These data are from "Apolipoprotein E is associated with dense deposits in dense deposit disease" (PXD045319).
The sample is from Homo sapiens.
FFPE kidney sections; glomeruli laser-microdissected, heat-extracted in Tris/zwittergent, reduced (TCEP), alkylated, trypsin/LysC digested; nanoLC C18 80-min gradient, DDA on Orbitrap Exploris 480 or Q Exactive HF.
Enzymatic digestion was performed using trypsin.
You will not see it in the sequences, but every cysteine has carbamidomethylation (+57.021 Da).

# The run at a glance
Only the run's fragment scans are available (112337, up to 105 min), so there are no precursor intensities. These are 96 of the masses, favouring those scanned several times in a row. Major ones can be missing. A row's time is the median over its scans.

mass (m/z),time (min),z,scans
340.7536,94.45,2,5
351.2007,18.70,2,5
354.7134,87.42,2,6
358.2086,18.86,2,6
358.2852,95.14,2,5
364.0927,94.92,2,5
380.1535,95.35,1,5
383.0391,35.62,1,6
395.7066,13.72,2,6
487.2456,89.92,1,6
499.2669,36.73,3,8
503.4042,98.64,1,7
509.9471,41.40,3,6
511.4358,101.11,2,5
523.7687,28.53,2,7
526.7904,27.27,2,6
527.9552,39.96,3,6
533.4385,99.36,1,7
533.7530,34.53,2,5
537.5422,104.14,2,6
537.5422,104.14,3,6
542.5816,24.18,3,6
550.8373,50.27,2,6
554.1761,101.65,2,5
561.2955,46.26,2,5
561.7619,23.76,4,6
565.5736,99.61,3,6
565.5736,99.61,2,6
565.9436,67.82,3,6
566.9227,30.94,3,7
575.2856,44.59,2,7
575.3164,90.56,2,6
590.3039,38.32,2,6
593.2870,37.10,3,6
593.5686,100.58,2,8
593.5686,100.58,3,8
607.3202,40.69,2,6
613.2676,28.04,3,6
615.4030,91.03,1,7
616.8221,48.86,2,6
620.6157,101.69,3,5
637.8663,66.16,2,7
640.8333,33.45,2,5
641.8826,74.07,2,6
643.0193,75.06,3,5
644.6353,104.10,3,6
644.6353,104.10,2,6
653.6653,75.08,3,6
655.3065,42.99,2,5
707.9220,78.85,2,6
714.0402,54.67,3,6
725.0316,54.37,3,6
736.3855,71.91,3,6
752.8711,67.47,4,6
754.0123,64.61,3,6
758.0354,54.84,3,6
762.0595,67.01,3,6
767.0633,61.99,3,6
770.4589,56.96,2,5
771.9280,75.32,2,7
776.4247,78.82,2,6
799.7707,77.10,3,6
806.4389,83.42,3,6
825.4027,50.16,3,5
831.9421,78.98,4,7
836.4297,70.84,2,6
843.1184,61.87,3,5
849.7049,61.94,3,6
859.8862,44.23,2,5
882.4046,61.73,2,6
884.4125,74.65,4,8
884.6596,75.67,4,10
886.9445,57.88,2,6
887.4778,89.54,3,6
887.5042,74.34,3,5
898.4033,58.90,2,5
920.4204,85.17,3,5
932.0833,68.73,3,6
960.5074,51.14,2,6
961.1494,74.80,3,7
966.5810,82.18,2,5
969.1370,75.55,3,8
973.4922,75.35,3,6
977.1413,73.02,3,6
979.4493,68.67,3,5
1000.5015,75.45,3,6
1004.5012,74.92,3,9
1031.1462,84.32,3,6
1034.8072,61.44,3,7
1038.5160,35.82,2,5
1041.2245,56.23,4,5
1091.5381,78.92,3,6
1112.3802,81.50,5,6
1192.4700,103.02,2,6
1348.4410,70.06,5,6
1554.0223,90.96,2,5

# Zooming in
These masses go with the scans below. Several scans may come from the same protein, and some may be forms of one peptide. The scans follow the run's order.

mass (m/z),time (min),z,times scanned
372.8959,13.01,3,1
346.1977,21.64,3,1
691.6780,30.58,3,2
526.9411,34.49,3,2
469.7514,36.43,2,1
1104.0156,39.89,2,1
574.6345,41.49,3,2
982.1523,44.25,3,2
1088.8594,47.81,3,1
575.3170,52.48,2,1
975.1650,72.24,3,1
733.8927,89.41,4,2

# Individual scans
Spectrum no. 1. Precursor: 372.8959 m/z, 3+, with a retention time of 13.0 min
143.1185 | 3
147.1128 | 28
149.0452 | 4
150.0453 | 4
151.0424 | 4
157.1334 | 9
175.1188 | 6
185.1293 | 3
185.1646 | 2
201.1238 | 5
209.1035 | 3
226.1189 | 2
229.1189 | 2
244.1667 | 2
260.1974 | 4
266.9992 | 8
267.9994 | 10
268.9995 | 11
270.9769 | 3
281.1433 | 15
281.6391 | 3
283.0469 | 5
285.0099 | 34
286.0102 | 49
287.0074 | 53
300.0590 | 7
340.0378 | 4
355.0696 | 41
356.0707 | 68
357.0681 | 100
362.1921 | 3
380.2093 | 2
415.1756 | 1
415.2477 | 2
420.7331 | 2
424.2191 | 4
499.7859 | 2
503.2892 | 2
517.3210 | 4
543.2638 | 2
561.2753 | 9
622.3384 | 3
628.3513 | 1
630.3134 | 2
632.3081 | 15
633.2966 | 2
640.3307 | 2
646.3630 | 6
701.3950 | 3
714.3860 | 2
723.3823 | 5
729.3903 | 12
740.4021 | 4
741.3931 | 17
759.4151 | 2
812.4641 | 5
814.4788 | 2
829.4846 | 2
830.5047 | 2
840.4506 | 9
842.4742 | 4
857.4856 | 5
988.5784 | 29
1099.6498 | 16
Labelled peaks: 147.1128 = y1, 260.1974 = y2, 988.5784 = y9, 857.4856 = b8, 640.3307 = b6-NH3, 740.4021 = b7-H2O, 741.3931 = b7-NH3, 840.4506 = b8-NH3, 420.7331 = b8-NH3 2+, 829.4846 = a8
Plausible peptides:
1. KTRPSSTVIK - 90%
Source protein: Heterochromatin protein 1-binding protein 3 (HP1BP3, Q5SSJ5)

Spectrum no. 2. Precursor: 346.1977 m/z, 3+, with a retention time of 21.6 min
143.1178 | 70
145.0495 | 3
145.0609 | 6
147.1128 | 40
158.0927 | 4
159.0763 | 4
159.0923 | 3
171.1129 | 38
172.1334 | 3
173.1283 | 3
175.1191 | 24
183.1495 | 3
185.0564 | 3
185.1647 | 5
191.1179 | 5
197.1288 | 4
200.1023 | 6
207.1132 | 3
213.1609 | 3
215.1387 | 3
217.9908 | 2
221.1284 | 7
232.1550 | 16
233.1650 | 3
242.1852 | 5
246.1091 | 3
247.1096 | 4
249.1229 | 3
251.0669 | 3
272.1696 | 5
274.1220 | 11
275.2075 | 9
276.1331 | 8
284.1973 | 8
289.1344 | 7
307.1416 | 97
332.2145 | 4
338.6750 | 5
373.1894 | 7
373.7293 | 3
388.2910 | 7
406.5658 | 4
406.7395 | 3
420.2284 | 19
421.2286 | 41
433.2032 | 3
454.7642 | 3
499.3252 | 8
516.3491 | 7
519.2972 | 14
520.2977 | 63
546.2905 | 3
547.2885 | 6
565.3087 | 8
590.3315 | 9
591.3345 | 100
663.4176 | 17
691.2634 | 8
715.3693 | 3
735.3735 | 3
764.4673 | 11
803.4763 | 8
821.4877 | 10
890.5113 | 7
Labelled peaks: 147.1128 = y1, 275.2075 = y2, 388.2910 = y3, 516.3491 = y4, 663.4176 = y5, 332.2145 = y5 2+, 764.4673 = y6, 821.4877 = y7, 454.7642 = y8 2+, 499.3252 = y4-NH3, 373.7293 = y6-H2O 2+, 803.4763 = y7-H2O, 890.5113 = y8-H2O
Plausible peptides:
1. GASGTFQLKK - 99%
Source protein: Heterochromatin protein 1-binding protein 3 (HP1BP3, Q5SSJ5)

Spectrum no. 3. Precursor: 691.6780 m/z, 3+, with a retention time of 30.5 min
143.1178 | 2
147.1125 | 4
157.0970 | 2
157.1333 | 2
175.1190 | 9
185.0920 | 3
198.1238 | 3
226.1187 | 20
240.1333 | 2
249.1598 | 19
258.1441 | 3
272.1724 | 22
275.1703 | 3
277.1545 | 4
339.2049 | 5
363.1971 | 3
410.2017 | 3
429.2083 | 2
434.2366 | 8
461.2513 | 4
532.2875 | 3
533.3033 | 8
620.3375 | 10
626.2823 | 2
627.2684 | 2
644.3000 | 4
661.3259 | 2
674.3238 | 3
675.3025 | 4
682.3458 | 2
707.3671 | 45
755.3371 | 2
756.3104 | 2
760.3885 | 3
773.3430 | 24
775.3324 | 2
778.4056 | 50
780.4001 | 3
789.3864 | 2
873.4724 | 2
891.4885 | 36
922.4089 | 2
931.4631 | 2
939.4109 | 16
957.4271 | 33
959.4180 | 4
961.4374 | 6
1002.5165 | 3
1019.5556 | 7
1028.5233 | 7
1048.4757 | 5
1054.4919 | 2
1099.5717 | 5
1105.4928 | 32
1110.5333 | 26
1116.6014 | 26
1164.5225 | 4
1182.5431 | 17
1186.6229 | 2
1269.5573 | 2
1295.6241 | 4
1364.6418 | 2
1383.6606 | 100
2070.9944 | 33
Labelled peaks: 175.1190 = y1, 363.1971 = y3, 434.2366 = y4, 533.3033 = y5, 620.3375 = y6, 707.3671 = y7, 778.4056 = y8, 891.4885 = y9, 1019.5556 = y10, 1116.6014 = y11, 429.2083 = b4, 644.3000 = b6, 773.3430 = b7, 957.4271 = b9, 1054.4919 = b10, 1182.5431 = b11, 1295.6241 = b12, 760.3885 = y8-H2O, 873.4724 = y9-H2O, 1002.5165 = y10-NH3, 1099.5717 = y11-NH3, 626.2823 = b6-H2O, 627.2684 = b6-NH3, 755.3371 = b7-H2O, 756.3104 = b7-NH3, 939.4109 = b9-H2O, 1164.5225 = b11-H2O, 157.0970 = PS-CO internal, 185.0920 = PS internal, 198.1238 = PQ-CO internal, 226.1187 = PQ internal, 240.1333 = SVA-H2O internal, 258.1441 = SVA internal, 339.2049 = PQL internal, 410.2017 = PSPQ internal
Plausible peptides:
1. KANN(deam)SQEPSPQLASSVASTR - 50%
2. KAN(deam)NSQEPSPQLASSVASTR - 45%
The peaks do not settle the modification site.
Source protein: PDZ and LIM domain protein 5 (PDLIM5, Q96HC4)

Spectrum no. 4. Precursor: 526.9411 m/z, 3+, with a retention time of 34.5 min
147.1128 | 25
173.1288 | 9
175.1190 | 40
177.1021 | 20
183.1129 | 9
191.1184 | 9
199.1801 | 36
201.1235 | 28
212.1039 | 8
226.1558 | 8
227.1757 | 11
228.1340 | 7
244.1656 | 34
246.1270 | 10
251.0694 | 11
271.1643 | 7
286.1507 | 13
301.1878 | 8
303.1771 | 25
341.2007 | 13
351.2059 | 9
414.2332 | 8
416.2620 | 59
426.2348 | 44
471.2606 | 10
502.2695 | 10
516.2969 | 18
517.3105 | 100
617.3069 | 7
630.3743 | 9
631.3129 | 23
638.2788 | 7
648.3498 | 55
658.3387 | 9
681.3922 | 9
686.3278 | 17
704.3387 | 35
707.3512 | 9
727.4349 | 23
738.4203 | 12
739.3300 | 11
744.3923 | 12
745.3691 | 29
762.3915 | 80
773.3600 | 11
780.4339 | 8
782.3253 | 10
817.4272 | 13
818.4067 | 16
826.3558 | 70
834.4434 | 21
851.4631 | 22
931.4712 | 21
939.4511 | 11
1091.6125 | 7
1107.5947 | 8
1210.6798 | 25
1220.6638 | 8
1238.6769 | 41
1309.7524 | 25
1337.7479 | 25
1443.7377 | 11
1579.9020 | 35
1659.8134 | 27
Labelled peaks: 175.1190 = y1, 303.1771 = y2, 416.2620 = y3, 517.3105 = y4, 648.3498 = y5, 762.3915 = y6, 617.3069 = b6, 704.3387 = b7, 817.4272 = b8, 931.4712 = b9, 286.1507 = y2-NH3, 745.3691 = y6-NH3, 686.3278 = b7-H2O
Plausible peptides:
1. IKGCTGSLNMTLQR - 99%
Source protein: PDZ and LIM domain protein 5 (PDLIM5, Q96HC4)

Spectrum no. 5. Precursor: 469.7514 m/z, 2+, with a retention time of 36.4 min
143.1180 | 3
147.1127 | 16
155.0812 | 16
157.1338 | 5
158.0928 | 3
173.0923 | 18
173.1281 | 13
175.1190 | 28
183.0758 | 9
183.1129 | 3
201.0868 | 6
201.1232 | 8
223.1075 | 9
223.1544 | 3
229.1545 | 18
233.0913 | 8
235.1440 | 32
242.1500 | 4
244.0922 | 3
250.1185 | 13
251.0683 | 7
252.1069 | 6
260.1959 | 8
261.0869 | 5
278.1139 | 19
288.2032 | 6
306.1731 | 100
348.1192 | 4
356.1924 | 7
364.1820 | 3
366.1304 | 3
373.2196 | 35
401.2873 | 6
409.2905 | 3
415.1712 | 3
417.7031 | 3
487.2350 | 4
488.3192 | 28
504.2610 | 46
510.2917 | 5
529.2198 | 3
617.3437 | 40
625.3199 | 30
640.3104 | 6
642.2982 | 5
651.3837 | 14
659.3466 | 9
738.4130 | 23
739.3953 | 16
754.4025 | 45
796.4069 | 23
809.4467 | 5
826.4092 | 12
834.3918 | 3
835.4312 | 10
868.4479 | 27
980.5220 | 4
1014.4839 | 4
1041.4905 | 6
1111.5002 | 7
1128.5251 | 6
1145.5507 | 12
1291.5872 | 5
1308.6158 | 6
Labelled peaks: 175.1190 = y1, 288.2032 = y2, 401.2873 = y3, 488.3192 = y4, 651.3837 = y5, 738.4130 = y6, 809.4467 = y7, 201.0868 = b2, 158.0928 = y1-NH3, 183.0758 = b2-H2O, 173.0923 = a2
Plausible peptides:
1. EASYSLIR - 99%
Source protein: Heterochromatin protein 1-binding protein 3 (HP1BP3, Q5SSJ5)

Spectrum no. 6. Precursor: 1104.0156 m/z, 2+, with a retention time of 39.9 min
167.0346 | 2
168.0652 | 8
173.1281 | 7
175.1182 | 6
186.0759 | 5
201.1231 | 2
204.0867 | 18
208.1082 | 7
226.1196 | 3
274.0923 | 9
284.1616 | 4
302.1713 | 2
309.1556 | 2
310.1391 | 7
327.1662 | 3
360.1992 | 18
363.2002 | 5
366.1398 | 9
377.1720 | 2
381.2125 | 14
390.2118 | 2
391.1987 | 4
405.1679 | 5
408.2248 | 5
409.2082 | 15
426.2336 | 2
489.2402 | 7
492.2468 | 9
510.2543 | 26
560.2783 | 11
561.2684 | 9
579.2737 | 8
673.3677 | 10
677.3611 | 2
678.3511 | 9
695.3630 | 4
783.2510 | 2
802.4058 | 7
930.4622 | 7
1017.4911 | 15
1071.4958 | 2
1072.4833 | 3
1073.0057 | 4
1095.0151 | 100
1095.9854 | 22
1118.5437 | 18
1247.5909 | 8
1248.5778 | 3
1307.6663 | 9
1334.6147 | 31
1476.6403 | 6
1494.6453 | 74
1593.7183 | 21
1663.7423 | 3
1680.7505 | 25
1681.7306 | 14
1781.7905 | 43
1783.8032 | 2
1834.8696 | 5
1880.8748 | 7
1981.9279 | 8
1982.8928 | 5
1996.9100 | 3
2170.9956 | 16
Labelled peaks: 175.1182 = y1, 360.1992 = y3, 489.2402 = y4, 560.2783 = y5, 673.3677 = y6, 802.4058 = y7, 930.4622 = y8, 1017.4911 = y9, 1118.5437 = y10, 1247.5909 = y11, 1334.6147 = y12, 1494.6453 = y13, 1593.7183 = y14, 1680.7505 = y15, 1781.7905 = y16, 1880.8748 = y17, 1981.9279 = y18, 226.1196 = b2, 327.1662 = b3, 426.2336 = b4, 1476.6403 = y13-H2O, 1663.7423 = y15-NH3, 208.1082 = b2-H2O, 309.1556 = b3-H2O, 310.1391 = b3-NH3, 408.2248 = b4-H2O, 409.2082 = b4-NH3, 510.2543 = b5-NH3, 695.3630 = b7-H2O, 1095.0151 = p-H2O 2+, 173.1281 = TV-CO internal, 201.1231 = TV internal, 284.1616 = TVT-H2O internal, 302.1713 = TVT internal
Plausible peptides:
1. QPTVTSVCSETSQELAEGQR - 99%
Source protein: PDZ and LIM domain protein 5 (PDLIM5, Q96HC4)

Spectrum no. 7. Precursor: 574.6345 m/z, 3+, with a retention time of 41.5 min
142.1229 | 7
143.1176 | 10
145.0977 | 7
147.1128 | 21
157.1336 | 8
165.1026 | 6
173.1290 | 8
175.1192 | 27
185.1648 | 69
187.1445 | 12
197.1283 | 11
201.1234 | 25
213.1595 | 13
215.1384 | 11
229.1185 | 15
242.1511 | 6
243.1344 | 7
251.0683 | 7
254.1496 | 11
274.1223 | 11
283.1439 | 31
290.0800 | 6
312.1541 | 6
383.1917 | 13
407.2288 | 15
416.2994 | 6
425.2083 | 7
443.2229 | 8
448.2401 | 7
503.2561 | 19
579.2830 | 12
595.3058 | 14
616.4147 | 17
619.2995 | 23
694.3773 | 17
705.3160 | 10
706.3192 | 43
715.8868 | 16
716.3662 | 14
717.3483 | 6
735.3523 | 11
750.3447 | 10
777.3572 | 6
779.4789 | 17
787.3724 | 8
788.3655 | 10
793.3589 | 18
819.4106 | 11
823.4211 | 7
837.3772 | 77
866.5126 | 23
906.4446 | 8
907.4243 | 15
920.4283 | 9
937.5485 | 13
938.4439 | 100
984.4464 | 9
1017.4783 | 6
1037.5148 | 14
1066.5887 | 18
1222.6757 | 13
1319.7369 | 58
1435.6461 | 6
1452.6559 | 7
Labelled peaks: 147.1128 = y1, 416.2994 = y3, 616.4147 = y5, 779.4789 = y6, 866.5126 = y7, 937.5485 = y8, 1066.5887 = y9, 1222.6757 = y10, 1319.7369 = y11, 274.1223 = b2, 715.8868 = y12-H2O 2+, 383.1917 = EPK(fo) internal
Plausible peptides:
1. LCEPK(fo)EASYSLIRK - 90%
Source protein: Heterochromatin protein 1-binding protein 3 (HP1BP3, Q5SSJ5)

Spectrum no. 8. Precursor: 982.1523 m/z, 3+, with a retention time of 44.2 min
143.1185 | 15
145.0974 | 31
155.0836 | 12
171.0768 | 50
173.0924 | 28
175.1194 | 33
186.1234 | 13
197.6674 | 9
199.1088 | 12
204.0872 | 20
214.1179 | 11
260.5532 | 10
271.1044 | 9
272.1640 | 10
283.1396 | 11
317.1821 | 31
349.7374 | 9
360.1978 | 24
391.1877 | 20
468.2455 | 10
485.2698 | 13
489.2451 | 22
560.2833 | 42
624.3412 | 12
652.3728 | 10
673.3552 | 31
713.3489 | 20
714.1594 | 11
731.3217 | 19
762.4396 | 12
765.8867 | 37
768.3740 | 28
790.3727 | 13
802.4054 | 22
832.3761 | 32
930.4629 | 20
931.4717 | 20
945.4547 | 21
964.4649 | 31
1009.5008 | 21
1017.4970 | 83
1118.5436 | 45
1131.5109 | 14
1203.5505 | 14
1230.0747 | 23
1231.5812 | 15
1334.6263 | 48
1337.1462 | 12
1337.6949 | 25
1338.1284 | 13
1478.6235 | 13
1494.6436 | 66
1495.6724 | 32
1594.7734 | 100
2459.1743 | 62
Compared with scan 6, the neutral mass is about 737.42 Da heavier. Shared peaks include scan 6's y5, y6, y7, y8, y9, y10, y12 and y13.
Labelled peaks: 175.1194 = y1, 360.1978 = y3, 489.2451 = y4, 560.2833 = y5, 673.3552 = y6, 802.4054 = y7, 930.4629 = y8, 1017.4970 = y9, 1118.5436 = y10, 1334.6263 = y12, 1494.6436 = y13, 1337.1462 = y24 2+, 173.0924 = b2, 272.1640 = b3, 485.2698 = b5, 964.4649 = b18 2+, 832.3761 = y15-NH3 2+, 155.0836 = b2-H2O, 468.2455 = b5-NH3, 624.3412 = b12-NH3 2+, 145.0974 = a2, 186.1234 = VN-CO internal, 199.1088 = PT internal, 214.1179 = VN internal, 931.4717 = y8 M+1
Plausible peptides:
1. TAVNVPRQPTVTSVCSETSQELAEGQR - 99%
Source protein: PDZ and LIM domain protein 5 (PDLIM5, Q96HC4)

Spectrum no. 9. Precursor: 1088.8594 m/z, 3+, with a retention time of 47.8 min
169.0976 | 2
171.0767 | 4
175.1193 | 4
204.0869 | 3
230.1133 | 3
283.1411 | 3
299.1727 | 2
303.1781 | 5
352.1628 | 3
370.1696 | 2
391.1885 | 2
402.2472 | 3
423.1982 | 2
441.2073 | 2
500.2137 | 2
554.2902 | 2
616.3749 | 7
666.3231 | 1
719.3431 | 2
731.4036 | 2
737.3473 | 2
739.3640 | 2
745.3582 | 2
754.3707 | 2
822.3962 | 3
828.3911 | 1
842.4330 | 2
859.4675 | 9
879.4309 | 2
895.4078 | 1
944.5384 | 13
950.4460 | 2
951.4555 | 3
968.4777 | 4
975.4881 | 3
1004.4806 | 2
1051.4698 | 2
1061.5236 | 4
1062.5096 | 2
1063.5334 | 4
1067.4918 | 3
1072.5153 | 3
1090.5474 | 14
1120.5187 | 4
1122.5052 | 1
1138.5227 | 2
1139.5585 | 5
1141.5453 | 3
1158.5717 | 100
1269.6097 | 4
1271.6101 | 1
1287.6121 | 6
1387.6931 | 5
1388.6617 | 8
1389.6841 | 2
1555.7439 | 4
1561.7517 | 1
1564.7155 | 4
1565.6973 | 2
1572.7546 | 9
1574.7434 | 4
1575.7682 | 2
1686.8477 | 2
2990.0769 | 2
Labelled peaks: 175.1193 = y1, 303.1781 = y2, 402.2472 = y3, 616.3749 = y5, 731.4036 = y6, 859.4675 = y7, 1061.5236 = y9, 1158.5717 = y10, 1287.6121 = y11, 1388.6617 = y12, 1686.8477 = y15, 879.4309 = y16 2+, 737.3473 = b7, 1067.4918 = b11, 1138.5227 = b12, 842.4330 = y7-NH3, 1141.5453 = y10-NH3, 1269.6097 = y11-H2O, 1555.7439 = y14-H2O, 1090.5474 = y21-H2O 2+, 719.3431 = b7-H2O, 1120.5187 = b12-H2O, 169.0976 = AP internal, 230.1133 = QT internal, 283.1411 = PAN internal, 299.1727 = LGQ internal, 370.1696 = PANS internal, 441.2073 = PANSA internal, 554.2902 = PANSAL internal
Plausible peptides:
1. ISNSATYSGSVAPANSALGQTQ(deam)PSDQDTLVQR - 65%
2. ISNSATYSGSVAPAN(deam)SALGQTQPSDQDTLVQR - 15%
3. ISNSATYSGSVAPANSALGQTQPSDQDTLVQR selected as M+1 - 10%
Source protein: PDZ and LIM domain protein 5 (PDLIM5, Q96HC4)

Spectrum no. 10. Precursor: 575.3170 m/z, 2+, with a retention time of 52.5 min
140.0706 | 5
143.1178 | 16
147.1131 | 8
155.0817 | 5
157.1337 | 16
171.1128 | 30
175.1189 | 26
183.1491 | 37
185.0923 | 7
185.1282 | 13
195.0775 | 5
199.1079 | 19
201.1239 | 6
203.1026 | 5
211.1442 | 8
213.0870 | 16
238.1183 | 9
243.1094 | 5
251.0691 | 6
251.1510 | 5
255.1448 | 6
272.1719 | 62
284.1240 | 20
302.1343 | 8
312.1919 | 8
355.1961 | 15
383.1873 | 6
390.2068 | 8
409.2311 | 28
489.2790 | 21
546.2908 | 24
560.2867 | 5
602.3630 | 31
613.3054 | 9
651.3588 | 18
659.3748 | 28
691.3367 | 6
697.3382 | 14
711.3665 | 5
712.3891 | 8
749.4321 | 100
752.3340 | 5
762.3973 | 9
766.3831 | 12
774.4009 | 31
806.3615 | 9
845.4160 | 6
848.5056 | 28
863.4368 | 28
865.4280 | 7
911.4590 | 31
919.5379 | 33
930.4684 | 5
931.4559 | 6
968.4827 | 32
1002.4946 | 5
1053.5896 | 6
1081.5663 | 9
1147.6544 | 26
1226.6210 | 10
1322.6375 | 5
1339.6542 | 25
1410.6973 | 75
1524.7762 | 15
Labelled peaks: 175.1189 = y1, 489.2790 = y4, 602.3630 = y5, 749.4321 = y6, 848.5056 = y7, 919.5379 = y8, 302.1343 = b3, 213.0870 = b2-H2O, 284.1240 = b3-H2O, 203.1026 = a2
Plausible peptides:
1. ETAVFINISR - 99%
Source protein: Glyoxylate reductase/hydroxypyruvate reductase (GRHPR, Q9UBQ7)

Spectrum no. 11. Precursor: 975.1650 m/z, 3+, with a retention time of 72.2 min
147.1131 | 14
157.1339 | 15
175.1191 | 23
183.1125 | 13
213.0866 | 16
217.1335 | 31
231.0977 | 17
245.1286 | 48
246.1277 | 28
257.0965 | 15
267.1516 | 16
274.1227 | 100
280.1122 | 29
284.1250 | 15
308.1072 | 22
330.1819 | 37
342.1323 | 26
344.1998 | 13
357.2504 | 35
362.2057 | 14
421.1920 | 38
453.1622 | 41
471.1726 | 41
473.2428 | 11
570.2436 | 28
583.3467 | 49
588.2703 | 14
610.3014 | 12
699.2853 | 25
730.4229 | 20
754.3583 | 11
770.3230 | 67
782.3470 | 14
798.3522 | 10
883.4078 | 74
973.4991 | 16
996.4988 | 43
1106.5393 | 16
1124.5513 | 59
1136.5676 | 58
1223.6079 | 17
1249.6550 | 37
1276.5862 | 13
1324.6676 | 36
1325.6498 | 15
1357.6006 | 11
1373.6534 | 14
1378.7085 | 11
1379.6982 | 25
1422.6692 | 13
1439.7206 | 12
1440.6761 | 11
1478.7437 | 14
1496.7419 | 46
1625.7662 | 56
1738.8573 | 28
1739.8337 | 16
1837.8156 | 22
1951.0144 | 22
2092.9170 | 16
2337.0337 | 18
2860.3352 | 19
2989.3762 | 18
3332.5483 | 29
Labelled peaks: 147.1131 = y1, 362.2057 = y4, 1422.6692 = y13, 231.0977 = b2, 213.0866 = b2-H2O, 284.1250 = b3-H2O
Plausible peptides:
1. ETAVFINISRGDVVNQDDLYQALASGK - 60%
Source protein: Glyoxylate reductase/hydroxypyruvate reductase (GRHPR, Q9UBQ7), if the peptide is right

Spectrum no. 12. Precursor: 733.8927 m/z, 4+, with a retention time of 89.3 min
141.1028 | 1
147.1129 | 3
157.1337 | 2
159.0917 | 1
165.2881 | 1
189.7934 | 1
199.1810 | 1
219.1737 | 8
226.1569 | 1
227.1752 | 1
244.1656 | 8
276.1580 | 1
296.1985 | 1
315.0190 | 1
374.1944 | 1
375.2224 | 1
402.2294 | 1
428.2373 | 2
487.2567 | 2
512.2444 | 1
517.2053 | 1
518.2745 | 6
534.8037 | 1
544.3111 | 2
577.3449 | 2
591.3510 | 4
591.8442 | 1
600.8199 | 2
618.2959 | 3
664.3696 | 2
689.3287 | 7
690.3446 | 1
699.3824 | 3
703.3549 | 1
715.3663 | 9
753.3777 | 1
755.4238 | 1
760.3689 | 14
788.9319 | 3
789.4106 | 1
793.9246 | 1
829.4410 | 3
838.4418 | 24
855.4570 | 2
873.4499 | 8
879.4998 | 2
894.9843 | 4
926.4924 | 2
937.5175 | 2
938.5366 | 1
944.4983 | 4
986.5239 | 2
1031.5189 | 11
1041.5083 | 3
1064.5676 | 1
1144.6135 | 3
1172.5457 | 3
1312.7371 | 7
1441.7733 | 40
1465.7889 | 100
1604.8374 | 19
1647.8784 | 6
Labelled peaks: 147.1129 = y1, 244.1656 = y2, 487.2567 = y4, 618.2959 = y5, 689.3287 = y6, 760.3689 = y7, 873.4499 = y8, 944.4983 = y9, 1031.5189 = y10, 1144.6135 = y11, 544.3111 = b5, 534.8037 = b11 2+, 591.3510 = b12 2+, 1312.7371 = b13, 1441.7733 = b14, 1604.8374 = b15, 838.4418 = b16 2+, 894.9843 = b17 2+, 226.1569 = y2-H2O, 926.4924 = y9-H2O, 793.9246 = b15-H2O 2+, 829.4410 = b16-H2O 2+, 986.5239 = b19-NH3 2+, 199.1810 = LL-CO internal, 227.1752 = LL internal
Plausible peptides:
1. K(me)SGEKPLLGGSLMEYAILSAIAAMNEPK - 40%
2. KSGEK(me)PLLGGSLMEYAILSAIAAMNEPK - 40%
3. KSGE(me)KPLLGGSLMEYAILSAIAAMNEPK - 5%
The peaks do not settle the modification site.
Source protein: Heterochromatin protein 1-binding protein 3 (HP1BP3, Q5SSJ5)

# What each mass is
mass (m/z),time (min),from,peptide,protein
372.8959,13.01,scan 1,KTRPSSTVIK,HP1BP3
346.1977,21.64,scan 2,GASGTFQLKK,HP1BP3
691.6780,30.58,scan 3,KANN(deam)SQEPSPQLASSVASTR (site uncertain),PDLIM5
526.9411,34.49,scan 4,IKGCTGSLNMTLQR,PDLIM5
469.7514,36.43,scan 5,EASYSLIR,HP1BP3
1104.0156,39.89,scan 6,QPTVTSVCSETSQELAEGQR,PDLIM5
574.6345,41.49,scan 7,LCEPK(fo)EASYSLIRK,HP1BP3
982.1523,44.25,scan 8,TAVNVPRQPTVTSVCSETSQELAEGQR,PDLIM5
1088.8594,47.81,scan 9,ISNSATYSGSVAPANSALGQTQ(deam)PSDQDTLVQR (modification uncertain),PDLIM5
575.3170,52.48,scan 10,ETAVFINISR,GRHPR
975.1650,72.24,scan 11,ETAVFINISRGDVVNQDDLYQALASGK (uncertain),"GRHPR, if the peptide is right"
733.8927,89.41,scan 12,K(me)SGEKPLLGGSLMEYAILSAIAAMNEPK (site uncertain),HP1BP3

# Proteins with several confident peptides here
- Scans 1, 2, 5, 7 and 12: 5 peptides of Heterochromatin protein 1-binding protein 3 (HP1BP3, Q5SSJ5). These scans cover residues 270-283, 321-357 and 508-517 of its 553 residues.
- Scans 3, 4, 6, 8 and 9: 5 peptides of PDZ and LIM domain protein 5 (PDLIM5, Q96HC4). These scans cover residues 70-83, 199-225, 305-324 and 376-407 of its 596 residues.